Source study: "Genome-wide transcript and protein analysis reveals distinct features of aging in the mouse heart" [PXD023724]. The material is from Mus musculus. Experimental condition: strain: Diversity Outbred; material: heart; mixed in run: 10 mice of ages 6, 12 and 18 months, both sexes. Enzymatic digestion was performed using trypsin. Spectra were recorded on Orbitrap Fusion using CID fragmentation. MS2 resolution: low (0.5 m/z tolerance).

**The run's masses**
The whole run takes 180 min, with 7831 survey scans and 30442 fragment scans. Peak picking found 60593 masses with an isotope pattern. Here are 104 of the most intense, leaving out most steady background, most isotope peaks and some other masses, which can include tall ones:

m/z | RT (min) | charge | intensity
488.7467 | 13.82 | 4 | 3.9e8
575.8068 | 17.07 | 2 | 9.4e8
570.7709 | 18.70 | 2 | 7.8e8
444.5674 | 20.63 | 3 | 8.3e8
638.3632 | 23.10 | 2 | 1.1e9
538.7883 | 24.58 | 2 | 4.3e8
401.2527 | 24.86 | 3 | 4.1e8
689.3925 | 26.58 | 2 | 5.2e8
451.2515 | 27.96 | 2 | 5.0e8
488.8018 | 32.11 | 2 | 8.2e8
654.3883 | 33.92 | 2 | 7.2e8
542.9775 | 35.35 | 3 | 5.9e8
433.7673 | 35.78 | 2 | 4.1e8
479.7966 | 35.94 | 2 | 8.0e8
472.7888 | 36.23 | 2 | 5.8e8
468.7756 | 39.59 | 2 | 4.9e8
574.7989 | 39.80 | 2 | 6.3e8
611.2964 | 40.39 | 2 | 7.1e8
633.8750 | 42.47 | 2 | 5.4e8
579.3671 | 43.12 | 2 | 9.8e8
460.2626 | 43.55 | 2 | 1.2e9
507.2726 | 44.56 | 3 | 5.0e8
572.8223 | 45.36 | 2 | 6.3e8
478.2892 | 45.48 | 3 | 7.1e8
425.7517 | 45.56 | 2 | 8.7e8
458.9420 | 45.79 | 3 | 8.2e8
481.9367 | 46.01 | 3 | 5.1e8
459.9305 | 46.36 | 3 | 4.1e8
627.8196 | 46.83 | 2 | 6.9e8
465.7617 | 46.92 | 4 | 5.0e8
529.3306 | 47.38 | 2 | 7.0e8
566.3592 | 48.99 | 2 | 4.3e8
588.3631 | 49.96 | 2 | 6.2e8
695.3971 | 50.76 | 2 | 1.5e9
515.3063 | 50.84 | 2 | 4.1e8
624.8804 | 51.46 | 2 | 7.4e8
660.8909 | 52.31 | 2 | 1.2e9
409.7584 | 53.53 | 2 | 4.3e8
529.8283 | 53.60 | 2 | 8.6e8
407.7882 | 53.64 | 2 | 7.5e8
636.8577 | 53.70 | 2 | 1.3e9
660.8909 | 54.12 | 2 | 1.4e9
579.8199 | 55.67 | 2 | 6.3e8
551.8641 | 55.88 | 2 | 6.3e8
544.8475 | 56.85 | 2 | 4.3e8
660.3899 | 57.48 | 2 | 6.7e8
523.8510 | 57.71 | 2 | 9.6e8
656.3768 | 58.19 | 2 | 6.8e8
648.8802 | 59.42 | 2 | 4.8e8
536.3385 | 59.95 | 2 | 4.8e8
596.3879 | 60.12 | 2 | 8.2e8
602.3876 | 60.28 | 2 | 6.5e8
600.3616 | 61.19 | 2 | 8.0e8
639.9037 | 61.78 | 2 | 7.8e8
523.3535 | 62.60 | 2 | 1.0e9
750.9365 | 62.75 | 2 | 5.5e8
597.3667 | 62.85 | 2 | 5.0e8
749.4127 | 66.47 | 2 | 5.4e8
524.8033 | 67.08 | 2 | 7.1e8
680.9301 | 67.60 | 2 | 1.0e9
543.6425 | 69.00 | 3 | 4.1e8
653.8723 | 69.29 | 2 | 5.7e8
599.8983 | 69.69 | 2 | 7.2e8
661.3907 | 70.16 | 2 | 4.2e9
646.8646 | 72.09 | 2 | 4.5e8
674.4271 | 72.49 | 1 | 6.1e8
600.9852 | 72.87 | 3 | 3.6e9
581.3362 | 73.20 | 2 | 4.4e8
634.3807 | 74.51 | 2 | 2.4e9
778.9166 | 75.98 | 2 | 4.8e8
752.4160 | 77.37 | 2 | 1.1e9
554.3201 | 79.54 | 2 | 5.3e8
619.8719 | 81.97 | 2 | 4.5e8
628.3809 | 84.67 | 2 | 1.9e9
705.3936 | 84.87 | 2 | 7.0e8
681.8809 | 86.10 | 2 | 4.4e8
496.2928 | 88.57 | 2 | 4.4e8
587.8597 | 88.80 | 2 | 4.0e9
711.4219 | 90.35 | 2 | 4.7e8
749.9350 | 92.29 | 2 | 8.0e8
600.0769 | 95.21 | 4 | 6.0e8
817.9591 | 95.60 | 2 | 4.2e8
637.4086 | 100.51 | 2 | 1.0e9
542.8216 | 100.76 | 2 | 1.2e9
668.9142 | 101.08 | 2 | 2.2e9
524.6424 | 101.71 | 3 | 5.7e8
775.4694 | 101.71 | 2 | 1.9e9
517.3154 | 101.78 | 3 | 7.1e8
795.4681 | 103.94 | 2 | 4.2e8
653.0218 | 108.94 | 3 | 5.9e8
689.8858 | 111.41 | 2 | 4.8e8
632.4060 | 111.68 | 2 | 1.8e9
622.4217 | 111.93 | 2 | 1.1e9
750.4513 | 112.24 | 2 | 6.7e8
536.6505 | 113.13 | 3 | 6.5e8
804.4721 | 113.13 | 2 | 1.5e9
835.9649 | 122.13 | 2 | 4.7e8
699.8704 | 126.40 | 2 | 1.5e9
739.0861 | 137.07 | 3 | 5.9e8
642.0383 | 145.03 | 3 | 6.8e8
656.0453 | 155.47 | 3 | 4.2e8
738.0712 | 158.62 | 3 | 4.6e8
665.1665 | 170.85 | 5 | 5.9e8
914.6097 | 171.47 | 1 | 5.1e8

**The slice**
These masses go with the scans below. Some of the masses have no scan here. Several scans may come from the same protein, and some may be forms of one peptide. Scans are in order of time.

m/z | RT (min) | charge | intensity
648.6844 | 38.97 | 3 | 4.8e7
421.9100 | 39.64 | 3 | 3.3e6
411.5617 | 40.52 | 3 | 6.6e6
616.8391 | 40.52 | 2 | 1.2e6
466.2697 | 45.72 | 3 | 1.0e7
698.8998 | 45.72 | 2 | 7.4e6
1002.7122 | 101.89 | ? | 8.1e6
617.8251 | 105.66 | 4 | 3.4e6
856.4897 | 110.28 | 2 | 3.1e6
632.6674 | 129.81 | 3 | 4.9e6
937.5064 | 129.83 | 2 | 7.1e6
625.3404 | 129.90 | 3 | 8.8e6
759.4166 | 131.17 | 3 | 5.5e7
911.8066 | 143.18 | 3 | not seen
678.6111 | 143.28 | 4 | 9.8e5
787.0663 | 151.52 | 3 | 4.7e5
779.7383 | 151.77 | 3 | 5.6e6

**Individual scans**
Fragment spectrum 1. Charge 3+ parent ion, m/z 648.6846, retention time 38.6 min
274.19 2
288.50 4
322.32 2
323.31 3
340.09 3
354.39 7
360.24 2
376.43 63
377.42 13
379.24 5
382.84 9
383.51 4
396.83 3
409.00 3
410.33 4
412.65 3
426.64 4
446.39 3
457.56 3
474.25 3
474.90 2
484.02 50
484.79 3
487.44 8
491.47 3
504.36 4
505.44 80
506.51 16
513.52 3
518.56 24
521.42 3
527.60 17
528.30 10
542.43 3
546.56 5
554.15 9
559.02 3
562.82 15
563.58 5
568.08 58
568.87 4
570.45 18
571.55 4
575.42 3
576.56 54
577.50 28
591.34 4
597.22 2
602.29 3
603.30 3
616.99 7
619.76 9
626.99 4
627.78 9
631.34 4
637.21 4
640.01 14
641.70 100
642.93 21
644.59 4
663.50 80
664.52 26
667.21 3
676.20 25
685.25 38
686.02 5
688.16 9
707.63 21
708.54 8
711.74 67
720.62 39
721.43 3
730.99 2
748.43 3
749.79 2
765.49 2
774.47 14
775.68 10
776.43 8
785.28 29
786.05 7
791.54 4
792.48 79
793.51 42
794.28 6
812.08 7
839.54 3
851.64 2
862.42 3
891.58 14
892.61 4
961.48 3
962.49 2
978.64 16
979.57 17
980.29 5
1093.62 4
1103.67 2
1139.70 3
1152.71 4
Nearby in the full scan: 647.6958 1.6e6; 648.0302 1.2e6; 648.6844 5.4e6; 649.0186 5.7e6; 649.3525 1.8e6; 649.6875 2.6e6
Candidates: {"(tmt)-NIIHGSDSVESAEK(tmt)": "99%"}
From: Nucleoside diphosphate kinase B (Nme2, Q01768)
Assignments:
  376.43 y1
  377.42 y1 M+1
  382.84 b5++
  484.02 b7++
  487.44 y2-H2O
  505.44 y2
  506.51 y2 M+1
  518.56 b8-H2O++
  527.60 b8++
  568.08 b9-H2O++
  570.45 b3
  571.55 b3 M+1
  576.56 y3
  619.76 y10++
  641.70 b10++
  663.50 y4
  664.52 y4 M+1
  676.20 b11-H2O++
  685.25 b11++
  688.16 y11++
  707.63 b4
  708.54 b4 M+1
  720.62 b12++
  774.47 y5-H2O
  785.28 b13++
  792.48 y5
  793.51 y5 M+1
  851.64 b6
  891.58 y6
  892.61 y6 M+1
  978.64 y7
  1093.62 y8
  1152.71 b9

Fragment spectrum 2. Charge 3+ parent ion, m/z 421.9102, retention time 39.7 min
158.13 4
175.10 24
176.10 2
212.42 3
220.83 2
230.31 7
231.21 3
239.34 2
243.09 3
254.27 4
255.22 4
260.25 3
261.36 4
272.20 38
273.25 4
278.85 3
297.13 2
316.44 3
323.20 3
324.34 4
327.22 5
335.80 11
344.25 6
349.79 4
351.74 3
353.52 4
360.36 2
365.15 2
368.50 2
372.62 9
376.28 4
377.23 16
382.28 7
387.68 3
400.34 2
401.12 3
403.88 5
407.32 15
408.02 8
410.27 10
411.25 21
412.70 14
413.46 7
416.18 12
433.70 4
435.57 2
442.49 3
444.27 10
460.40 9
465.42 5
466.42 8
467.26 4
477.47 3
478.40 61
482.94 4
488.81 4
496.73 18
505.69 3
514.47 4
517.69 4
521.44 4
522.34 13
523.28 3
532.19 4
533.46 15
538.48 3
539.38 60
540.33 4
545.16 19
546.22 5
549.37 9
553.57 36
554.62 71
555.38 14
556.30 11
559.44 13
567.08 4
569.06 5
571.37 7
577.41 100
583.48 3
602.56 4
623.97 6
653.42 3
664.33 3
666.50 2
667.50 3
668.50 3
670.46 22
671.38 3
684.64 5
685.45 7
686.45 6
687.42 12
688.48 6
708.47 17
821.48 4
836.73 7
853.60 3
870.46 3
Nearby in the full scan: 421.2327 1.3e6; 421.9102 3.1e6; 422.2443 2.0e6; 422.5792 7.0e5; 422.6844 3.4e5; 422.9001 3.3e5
Candidates: {"(tmt)-FTVMQRPR": "99%"}
From: Basement membrane-specific heparan sulfate proteoglycan core protein (Hspg2, Q05793)
Assignments:
  175.10 y1
  272.20 y2
  377.23 b1
  411.25 y3-NH3
  416.18 prec-H2O+++
  444.27 y7++
  460.40 b2-H2O
  478.40 b2
  496.73 b6++
  539.38 y4-NH3
  540.33 y4-NH3 M+1
  545.16 b7++
  549.37 a3
  559.44 b3-H2O
  577.41 b3
  687.42 y5
  688.48 y5 M+1
  708.47 b4

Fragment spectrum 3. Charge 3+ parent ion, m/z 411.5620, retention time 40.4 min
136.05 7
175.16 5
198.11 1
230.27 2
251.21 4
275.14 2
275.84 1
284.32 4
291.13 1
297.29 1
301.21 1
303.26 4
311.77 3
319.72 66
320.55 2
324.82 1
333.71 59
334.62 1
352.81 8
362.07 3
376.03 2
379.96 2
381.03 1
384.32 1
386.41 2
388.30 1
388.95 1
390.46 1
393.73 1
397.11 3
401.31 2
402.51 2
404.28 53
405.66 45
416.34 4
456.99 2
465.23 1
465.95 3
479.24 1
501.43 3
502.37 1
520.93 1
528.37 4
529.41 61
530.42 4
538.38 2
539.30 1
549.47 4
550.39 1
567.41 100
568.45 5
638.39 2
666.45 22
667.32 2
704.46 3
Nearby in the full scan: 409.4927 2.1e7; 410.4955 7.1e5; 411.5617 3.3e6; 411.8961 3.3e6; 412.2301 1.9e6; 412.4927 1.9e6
Candidates: {"(tmt)-WLHYTQR": "99%"}
From: Alpha-sarcoglycan (Sgca, P82350)
Assignments:
  175.16 y1
  284.32 y4++
  303.26 y2
  333.71 b3++
  352.81 y5++
  404.28 y3
  405.66 prec-H2O+++
  416.34 b1
  465.95 b5++
  501.43 a2
  529.41 b2
  530.42 b2 M+1
  567.41 y4
  568.45 y4 M+1
  638.39 a3
  666.45 b3
  667.32 b3 M+1
  704.46 y5

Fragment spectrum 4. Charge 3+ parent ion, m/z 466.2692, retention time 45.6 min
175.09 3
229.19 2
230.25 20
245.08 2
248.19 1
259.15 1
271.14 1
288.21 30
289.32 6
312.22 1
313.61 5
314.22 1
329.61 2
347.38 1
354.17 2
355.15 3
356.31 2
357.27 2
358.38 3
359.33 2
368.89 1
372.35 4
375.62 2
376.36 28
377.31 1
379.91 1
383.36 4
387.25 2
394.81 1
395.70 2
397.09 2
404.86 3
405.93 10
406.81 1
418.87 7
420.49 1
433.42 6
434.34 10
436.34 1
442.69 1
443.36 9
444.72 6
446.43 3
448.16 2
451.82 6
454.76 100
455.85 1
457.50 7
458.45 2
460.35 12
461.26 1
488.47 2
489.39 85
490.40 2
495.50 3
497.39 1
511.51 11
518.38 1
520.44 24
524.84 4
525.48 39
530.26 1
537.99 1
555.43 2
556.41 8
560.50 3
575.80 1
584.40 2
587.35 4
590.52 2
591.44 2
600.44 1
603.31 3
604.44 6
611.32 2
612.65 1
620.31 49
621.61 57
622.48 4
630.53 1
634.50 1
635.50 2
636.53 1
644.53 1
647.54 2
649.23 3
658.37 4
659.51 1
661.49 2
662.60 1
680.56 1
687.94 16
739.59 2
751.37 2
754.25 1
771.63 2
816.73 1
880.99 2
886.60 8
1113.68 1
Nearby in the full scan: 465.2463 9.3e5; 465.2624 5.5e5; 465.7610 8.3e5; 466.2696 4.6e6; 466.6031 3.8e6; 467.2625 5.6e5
Candidates: {"(tmt)-QHYIDLK(tmt) with a sodium ion in place of a proton (+21.982 Da) (unlocalised)": "90%"}
From: Nucleoside diphosphate kinase B (Nme2, Q01768)
Assignments:
  376.36 y1
  377.31 y1 M+1
  451.82 y5++
  454.76 b5++
  460.35 prec-H2O+++
  489.39 y2
  490.40 y2 M+1
  511.51 b6++ or y6-H2O++
  520.44 y6++
  658.37 b3
  659.51 b3 M+1
  739.59 y4
  771.63 b4

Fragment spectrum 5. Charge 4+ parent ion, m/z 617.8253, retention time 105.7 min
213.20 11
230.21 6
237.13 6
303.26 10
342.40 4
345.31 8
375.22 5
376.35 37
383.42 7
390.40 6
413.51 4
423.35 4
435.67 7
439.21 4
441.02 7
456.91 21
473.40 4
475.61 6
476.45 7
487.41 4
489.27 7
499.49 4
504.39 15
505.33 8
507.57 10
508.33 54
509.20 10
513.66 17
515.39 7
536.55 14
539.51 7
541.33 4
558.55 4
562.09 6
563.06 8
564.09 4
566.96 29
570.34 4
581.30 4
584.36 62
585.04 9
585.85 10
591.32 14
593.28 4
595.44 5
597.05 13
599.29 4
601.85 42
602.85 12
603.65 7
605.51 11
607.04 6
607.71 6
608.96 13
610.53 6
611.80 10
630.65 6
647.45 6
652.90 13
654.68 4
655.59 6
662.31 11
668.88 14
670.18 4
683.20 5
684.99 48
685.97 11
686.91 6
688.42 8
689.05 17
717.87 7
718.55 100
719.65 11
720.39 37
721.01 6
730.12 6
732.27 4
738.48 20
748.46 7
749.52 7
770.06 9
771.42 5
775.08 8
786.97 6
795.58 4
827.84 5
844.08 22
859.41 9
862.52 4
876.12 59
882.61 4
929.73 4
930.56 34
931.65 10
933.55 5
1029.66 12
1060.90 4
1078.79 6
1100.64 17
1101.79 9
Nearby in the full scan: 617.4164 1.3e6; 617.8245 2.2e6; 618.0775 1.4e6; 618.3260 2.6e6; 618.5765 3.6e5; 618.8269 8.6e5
Candidates: unidentified

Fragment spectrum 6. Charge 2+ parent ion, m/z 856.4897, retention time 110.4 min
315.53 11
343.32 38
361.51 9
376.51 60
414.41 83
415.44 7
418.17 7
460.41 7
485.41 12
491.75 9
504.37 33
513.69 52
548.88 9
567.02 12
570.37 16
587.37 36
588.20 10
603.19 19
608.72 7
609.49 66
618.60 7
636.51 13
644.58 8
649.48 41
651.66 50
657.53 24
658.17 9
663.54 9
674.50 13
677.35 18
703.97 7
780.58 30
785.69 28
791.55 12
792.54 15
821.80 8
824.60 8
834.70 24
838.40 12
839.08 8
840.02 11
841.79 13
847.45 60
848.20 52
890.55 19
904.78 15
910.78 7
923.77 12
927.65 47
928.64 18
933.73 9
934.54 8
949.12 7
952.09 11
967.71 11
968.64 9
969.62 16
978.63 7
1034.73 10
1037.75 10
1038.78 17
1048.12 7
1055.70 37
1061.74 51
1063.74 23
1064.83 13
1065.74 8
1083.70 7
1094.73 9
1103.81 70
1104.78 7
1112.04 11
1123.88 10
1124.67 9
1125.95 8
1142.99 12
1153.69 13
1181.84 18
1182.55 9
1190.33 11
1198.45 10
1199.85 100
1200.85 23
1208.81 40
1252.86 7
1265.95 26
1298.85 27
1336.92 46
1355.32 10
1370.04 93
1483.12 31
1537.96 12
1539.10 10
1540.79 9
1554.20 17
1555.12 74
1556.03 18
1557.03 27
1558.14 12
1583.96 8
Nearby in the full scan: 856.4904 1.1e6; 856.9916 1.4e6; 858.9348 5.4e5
Candidates: {"(tmt)-LAVGSQFEFGAK(tmt)": "99%"}
From: Complement factor H (Cfh, P06909)
Assignments:
  315.53 a1
  343.32 b1
  376.51 y1
  414.41 b2
  415.44 b2 M+1
  485.41 a3
  504.37 y3
  513.69 b3
  570.37 b4
  651.66 y4
  657.53 b5
  780.58 y5
  785.69 b6
  847.45 prec-H2O++
  910.78 y6-NH3
  927.65 y6
  928.64 y6 M+1
  1037.75 y7-H2O
  1038.78 y7-NH3
  1055.70 y7
  1061.74 b8
  1142.99 y8
  1181.84 y9-H2O
  1199.85 y9
  1200.85 y9 M+1
  1208.81 b9
  1265.95 b10
  1298.85 y10
  1336.92 b11
  1370.04 y11

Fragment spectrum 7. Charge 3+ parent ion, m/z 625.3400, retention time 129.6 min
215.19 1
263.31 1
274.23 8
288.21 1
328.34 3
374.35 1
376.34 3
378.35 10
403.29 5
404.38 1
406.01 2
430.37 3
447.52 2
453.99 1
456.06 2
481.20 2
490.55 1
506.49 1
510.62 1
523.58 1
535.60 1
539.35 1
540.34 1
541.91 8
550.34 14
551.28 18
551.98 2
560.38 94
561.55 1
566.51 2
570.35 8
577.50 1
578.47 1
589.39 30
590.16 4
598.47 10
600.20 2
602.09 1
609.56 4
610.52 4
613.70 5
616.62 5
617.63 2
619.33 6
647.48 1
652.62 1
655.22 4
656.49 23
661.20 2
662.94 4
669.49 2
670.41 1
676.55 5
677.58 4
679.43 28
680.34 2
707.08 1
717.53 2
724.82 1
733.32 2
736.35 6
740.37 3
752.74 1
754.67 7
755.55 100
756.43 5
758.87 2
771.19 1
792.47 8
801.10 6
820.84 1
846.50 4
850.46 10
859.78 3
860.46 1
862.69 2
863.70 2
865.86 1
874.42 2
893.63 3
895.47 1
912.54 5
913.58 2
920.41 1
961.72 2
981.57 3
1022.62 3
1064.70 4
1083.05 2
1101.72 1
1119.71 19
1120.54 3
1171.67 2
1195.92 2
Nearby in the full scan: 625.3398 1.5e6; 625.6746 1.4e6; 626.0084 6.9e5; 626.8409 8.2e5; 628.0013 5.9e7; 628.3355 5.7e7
Candidates: {"(tmt)-SLPEVPETIEFEVR": "99%"}
From: Basement membrane-specific heparan sulfate proteoglycan core protein (Hspg2, Q05793)
Assignments:
  274.23 y2
  378.35 b5++
  403.29 y3
  404.38 y3 M+1
  430.37 b2
  541.91 b8++
  550.34 y4
  551.28 y9-H2O++
  560.38 y9++
  589.39 b9-H2O++
  598.47 b9++
  656.49 b4
  662.94 b10++
  679.43 y5
  680.34 y5 M+1
  755.55 b5
  756.43 b5 M+1
  792.47 y6
  801.10 b12++
  850.46 b13++
  893.63 y7
  981.57 b7
  1022.62 y8
  1064.70 b8-H2O
  1119.71 y9
  1120.54 y9 M+1

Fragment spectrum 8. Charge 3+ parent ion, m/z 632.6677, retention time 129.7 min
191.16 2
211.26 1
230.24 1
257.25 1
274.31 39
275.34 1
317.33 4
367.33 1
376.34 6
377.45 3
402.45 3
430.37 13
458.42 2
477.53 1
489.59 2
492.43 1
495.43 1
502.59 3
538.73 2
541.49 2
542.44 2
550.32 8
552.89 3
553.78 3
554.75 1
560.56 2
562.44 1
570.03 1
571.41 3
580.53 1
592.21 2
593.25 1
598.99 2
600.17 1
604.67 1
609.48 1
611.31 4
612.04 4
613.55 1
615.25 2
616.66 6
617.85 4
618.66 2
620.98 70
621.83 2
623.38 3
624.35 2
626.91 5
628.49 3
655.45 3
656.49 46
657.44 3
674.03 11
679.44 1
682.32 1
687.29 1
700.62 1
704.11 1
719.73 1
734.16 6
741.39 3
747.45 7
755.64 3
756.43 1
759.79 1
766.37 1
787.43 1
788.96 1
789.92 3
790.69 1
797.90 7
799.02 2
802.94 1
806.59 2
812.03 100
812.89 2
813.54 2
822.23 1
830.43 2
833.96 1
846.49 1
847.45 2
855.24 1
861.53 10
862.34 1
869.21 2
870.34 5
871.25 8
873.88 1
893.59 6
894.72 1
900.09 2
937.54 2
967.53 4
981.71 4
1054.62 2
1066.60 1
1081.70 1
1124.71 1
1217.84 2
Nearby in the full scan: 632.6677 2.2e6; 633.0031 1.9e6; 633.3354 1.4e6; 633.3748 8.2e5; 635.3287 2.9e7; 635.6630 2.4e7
Compared with scan 7, the neutral mass is about 21.98 Da heavier. Shared peaks include that scan's b2, b4, b5, y2, y4 and y7. Moved by the same mass, divided by the ion's charge: that scan's b8++ to 552.89, b10++ to 674.03, b12++ to 812.03, b13++ to 861.53, y9++ to 571.41.
Candidates: {"(tmt)-SLPEVPETIEFEVR and a sodium ion in place of a proton (+21.982 Da), position not fixed by the fragments": "90%"}
From: Basement membrane-specific heparan sulfate proteoglycan core protein (Hspg2, Q05793)
Assignments:
  274.31 y2
  317.33 b1
  402.45 a2
  430.37 b2
  502.59 b7++
  550.32 y4
  552.89 b8++
  571.41 y9++
  620.98 y10++
  628.49 a4
  656.49 b4
  657.44 b4 M+1
  674.03 b10++
  734.16 y12++
  747.45 b11++
  755.64 b5
  812.03 b12++
  861.53 b13++
  893.59 y7
  894.72 y7 M+1
  1217.84 b9

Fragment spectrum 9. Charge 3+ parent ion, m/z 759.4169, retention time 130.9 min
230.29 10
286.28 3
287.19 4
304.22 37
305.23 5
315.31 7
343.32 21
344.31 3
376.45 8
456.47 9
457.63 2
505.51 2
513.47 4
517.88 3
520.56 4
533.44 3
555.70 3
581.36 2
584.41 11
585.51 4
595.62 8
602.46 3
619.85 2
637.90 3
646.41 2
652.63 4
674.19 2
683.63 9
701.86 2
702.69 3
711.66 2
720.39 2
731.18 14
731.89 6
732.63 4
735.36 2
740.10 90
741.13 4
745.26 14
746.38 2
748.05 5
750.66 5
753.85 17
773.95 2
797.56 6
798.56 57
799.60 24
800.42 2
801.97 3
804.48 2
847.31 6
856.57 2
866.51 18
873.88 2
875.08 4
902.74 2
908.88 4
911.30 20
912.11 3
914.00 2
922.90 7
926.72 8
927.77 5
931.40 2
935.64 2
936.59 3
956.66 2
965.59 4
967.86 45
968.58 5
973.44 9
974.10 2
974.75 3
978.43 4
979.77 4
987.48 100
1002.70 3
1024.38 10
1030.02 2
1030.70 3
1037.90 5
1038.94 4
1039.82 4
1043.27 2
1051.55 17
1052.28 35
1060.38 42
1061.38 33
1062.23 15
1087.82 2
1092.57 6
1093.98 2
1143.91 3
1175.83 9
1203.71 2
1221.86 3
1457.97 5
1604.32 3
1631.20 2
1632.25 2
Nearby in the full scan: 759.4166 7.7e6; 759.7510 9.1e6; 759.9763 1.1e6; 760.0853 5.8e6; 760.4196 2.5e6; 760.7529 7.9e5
Candidates: unidentified

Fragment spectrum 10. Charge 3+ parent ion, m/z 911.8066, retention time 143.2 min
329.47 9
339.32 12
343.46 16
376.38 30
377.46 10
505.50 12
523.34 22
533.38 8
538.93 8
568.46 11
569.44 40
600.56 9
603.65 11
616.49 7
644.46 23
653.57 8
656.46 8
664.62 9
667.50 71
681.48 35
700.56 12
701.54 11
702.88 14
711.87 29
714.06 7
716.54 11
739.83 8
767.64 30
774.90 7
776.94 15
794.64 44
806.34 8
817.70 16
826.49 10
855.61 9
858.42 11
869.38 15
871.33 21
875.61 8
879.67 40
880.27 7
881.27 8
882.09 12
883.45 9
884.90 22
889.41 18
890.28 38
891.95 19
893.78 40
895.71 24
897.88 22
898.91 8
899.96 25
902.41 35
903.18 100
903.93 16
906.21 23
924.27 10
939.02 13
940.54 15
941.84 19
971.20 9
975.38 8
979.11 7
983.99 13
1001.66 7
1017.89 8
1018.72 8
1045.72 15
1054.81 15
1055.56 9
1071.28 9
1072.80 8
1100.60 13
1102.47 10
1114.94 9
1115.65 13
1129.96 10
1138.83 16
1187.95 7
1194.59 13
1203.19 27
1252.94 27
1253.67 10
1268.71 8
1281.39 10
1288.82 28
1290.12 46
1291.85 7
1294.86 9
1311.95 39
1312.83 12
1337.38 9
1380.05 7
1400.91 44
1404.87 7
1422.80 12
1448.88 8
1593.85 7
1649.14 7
Candidates: {"(tmt)-VEGEVNSGVGQDGSLLSSPFFK(tmt) with a sodium ion in place of a proton (+21.982 Da); the site is not settled": "90%"}
From: Predicted gene, 58354 (Gm58354, A0AAQ4VMW9)
Assignments:
  329.47 b1
  376.38 y1
  377.46 y1 M+1
  505.50 y2-H2O
  523.34 y2
  616.49 a4
  644.46 b4
  653.57 y3-NH3
  711.87 b12++
  767.64 y4
  774.90 b14-H2O++
  817.70 y13++
  895.71 y15++
  906.21 prec-H2O+++
  939.02 y16++
  940.54 b17++
  983.99 b18++
  1001.66 b8
  1045.72 y18++
  1054.81 y7
  1072.80 a9
  1100.60 b9
  1138.83 y20++
  1203.19 y21++
  1268.71 b11-NH3
  1294.86 y10-NH3
  1311.95 y10
  1312.83 y10 M+1
  1404.87 b12-H2O
  1422.80 b12
  1448.88 y11

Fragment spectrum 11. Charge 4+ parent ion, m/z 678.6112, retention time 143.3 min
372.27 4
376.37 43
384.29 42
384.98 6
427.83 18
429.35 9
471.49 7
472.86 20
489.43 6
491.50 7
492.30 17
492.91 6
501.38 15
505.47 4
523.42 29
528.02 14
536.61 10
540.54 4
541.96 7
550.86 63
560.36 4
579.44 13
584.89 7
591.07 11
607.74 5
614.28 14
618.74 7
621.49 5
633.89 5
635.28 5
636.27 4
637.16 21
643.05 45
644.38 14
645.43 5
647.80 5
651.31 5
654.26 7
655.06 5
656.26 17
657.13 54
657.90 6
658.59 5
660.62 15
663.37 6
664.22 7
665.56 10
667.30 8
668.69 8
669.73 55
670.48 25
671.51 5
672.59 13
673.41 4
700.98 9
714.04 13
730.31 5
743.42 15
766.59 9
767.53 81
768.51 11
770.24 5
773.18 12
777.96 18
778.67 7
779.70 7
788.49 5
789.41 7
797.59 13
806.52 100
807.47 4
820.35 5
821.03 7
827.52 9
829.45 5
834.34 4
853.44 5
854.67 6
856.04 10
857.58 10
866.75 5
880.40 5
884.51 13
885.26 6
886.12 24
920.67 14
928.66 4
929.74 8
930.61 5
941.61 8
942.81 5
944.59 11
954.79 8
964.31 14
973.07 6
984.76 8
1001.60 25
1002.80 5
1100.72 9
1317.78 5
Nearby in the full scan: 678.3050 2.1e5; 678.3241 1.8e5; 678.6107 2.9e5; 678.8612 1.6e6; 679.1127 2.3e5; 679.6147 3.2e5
Against scan 10, this peptide measures about 21.98 Da lighter. Recurring here: scan 10's b4, b8, b9, y1, y2 and y4. Shifted by that mass, divided by the ion's charge: that scan's b12++ to 700.98, b18++ to 973.07, y13++ to 806.52, y15++ to 884.51.
Candidates: {"(tmt)-VEGEVNSGVGQDGSLLSSPFFK(tmt)": "99%"}
From: Predicted gene, 58354 (Gm58354, A0AAQ4VMW9)
Assignments:
  376.37 y1
  384.29 y4++
  427.83 y5++
  523.42 y2
  528.02 y7++
  550.86 b9++
  643.05 b11++
  644.38 b4
  645.43 b4 M+1
  670.48 y3
  671.51 y3 M+1
  700.98 b12++
  714.04 y11++
  743.42 b5
  767.53 y4
  768.51 y4 M+1
  773.18 b14++
  777.96 y12++
  797.59 y13-H2O++
  806.52 y13++
  854.67 y5
  856.04 y14++
  857.58 b6
  884.51 y15++
  886.12 b16++
  920.67 b17-H2O++
  941.61 y6
  944.59 b7
  973.07 b18++
  1001.60 b8
  1002.80 b8 M+1
  1100.72 b9

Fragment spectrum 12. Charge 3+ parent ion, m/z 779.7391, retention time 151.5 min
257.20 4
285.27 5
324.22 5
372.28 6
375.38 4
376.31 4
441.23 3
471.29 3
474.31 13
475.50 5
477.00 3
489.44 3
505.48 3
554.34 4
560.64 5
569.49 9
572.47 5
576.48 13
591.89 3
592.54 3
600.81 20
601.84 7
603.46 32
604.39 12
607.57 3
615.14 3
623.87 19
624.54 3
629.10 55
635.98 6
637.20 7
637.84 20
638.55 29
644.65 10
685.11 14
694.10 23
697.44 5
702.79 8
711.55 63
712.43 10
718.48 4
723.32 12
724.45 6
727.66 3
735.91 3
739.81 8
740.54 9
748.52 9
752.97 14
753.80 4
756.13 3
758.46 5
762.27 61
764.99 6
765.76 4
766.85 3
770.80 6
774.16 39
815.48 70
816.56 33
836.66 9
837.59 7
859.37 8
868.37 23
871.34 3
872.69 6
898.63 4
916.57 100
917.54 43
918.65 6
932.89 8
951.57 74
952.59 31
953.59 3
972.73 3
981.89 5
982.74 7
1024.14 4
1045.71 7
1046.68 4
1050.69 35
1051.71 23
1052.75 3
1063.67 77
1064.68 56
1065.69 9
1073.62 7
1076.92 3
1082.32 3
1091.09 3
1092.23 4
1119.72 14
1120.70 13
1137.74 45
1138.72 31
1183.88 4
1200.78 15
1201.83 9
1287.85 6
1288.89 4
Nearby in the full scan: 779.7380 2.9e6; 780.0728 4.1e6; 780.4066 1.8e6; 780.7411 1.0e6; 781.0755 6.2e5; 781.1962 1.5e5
Candidates: {"(tmt)-FQAFLDVSHFTPDEVTVR": "99%"}
From: Heat shock protein beta-2 (Hspb2, Q99PR8)
Assignments:
  375.38 y3
  474.31 y4
  475.50 y4 M+1
  505.48 b2
  569.49 b8++
  576.48 b3
  600.81 y10++
  603.46 y5
  604.39 y5 M+1
  629.10 b9-H2O++
  637.84 b9++
  644.65 y11++
  685.11 y12-H2O++
  694.10 y12++
  711.55 b10++
  718.48 y6
  752.97 b11-H2O++
  762.27 b11++
  774.16 prec-H2O+++
  815.48 y7
  816.56 y7 M+1
  836.66 b5
  868.37 b13++
  898.63 y8-H2O
  916.57 y8
  917.54 y8 M+1
  932.89 b14++
  951.57 b6
  952.59 b6 M+1
  1050.69 b7
  1051.71 b7 M+1
  1063.67 y9
  1064.68 y9 M+1
  1082.32 b17++
  1119.72 b8-H2O
  1137.74 b8
  1138.72 b8 M+1
  1200.78 y10
  1201.83 y10 M+1
  1287.85 y11
  1288.89 y11 M+1

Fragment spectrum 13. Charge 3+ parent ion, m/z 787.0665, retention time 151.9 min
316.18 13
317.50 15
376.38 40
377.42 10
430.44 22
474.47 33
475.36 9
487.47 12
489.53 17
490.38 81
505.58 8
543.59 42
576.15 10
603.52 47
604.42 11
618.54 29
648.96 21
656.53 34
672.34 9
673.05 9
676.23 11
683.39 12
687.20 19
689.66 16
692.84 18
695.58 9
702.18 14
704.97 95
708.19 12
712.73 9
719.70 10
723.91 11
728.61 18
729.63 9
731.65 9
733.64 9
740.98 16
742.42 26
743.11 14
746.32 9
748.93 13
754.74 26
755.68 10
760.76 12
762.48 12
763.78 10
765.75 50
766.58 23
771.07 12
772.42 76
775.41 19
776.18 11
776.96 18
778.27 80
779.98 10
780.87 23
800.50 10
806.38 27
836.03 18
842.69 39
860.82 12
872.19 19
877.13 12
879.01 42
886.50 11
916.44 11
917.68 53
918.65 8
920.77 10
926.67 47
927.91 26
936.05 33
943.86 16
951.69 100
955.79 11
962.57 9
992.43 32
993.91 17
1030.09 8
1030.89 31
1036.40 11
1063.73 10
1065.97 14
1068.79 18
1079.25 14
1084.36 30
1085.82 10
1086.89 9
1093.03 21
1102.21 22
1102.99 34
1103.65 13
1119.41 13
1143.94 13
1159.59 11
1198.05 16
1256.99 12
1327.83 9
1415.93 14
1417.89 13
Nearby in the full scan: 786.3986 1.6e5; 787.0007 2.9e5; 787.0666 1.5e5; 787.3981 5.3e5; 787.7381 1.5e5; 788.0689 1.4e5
Against scan 12, the neutral mass is about 21.98 Da heavier. The peaks in common include that scan's y4, y5, y8 and y9. Shifted by that mass, divided by the ion's charge: that scan's b8 to 1159.59, b9++ to 648.96, b13++ to 879.01, b17++ to 1093.03.
Candidates: {"(tmt)-FQAFLDVSHFTPDEVTVR with a sodium ion in place of a proton (+21.982 Da); the site is not settled": "60%"}
From: Heat shock protein beta-2 (Hspb2, Q99PR8), if the peptide is right
Assignments:
  474.47 y4
  475.36 y4 M+1
  603.52 y5
  604.42 y5 M+1
  648.96 b9++
  762.48 y13++
  879.01 b13++
  916.44 y8
  992.43 y17++
  1063.73 y9
  1093.03 b17++
  1159.59 b8

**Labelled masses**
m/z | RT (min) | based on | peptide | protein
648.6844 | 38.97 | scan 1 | (tmt)-NIIHGSDSVESAEK(tmt) | Nme2
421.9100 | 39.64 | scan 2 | (tmt)-FTVMQRPR | Hspg2
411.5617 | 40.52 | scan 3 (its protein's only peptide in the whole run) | (tmt)-WLHYTQR | Sgca (rests on one peptide)
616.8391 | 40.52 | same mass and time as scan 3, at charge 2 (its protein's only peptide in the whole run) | (tmt)-WLHYTQR | Sgca (rests on one peptide)
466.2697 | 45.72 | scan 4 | (tmt)-QHYIDLK(tmt), carrying a sodium ion in place of a proton (+21.982 Da) at an undetermined site | Nme2
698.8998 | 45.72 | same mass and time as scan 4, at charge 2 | (tmt)-QHYIDLK(tmt) with a sodium ion in place of a proton (+21.982 Da); the site is not settled | Nme2
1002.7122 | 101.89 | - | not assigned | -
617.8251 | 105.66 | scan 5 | not assigned | -
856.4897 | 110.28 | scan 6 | (tmt)-LAVGSQFEFGAK(tmt) | Cfh
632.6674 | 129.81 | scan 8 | (tmt)-SLPEVPETIEFEVR, carrying a sodium ion in place of a proton (+21.982 Da) at an undetermined site | Hspg2
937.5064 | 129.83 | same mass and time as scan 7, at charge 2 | (tmt)-SLPEVPETIEFEVR | Hspg2
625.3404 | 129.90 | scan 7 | (tmt)-SLPEVPETIEFEVR | Hspg2
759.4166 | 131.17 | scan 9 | not assigned | -
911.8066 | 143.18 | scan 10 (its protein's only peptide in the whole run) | (tmt)-VEGEVNSGVGQDGSLLSSPFFK(tmt) with a sodium ion in place of a proton (+21.982 Da); the site is not settled | Predicted gene, 58354 (A0AAQ4VMW9) (rests on one peptide)
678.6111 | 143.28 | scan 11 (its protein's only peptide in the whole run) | (tmt)-VEGEVNSGVGQDGSLLSSPFFK(tmt) | Predicted gene, 58354 (A0AAQ4VMW9) (rests on one peptide)
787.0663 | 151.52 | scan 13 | (tmt)-FQAFLDVSHFTPDEVTVR with a sodium ion in place of a proton (+21.982 Da) (unlocalised) (uncertain) | Hspb2, if the peptide is right
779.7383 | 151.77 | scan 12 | (tmt)-FQAFLDVSHFTPDEVTVR | Hspb2

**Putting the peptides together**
- Scans 1 and 4: 2 peptides of Nucleoside diphosphate kinase B (Nme2, Q01768). These scans cover residues 50-56 and 115-128 of its 152 residues.
- Scans 2, 7 and 8: 2 peptides of Basement membrane-specific heparan sulfate proteoglycan core protein (Hspg2, Q05793). These scans cover residues 1011-1018 and 3539-3552 of its 3707 residues.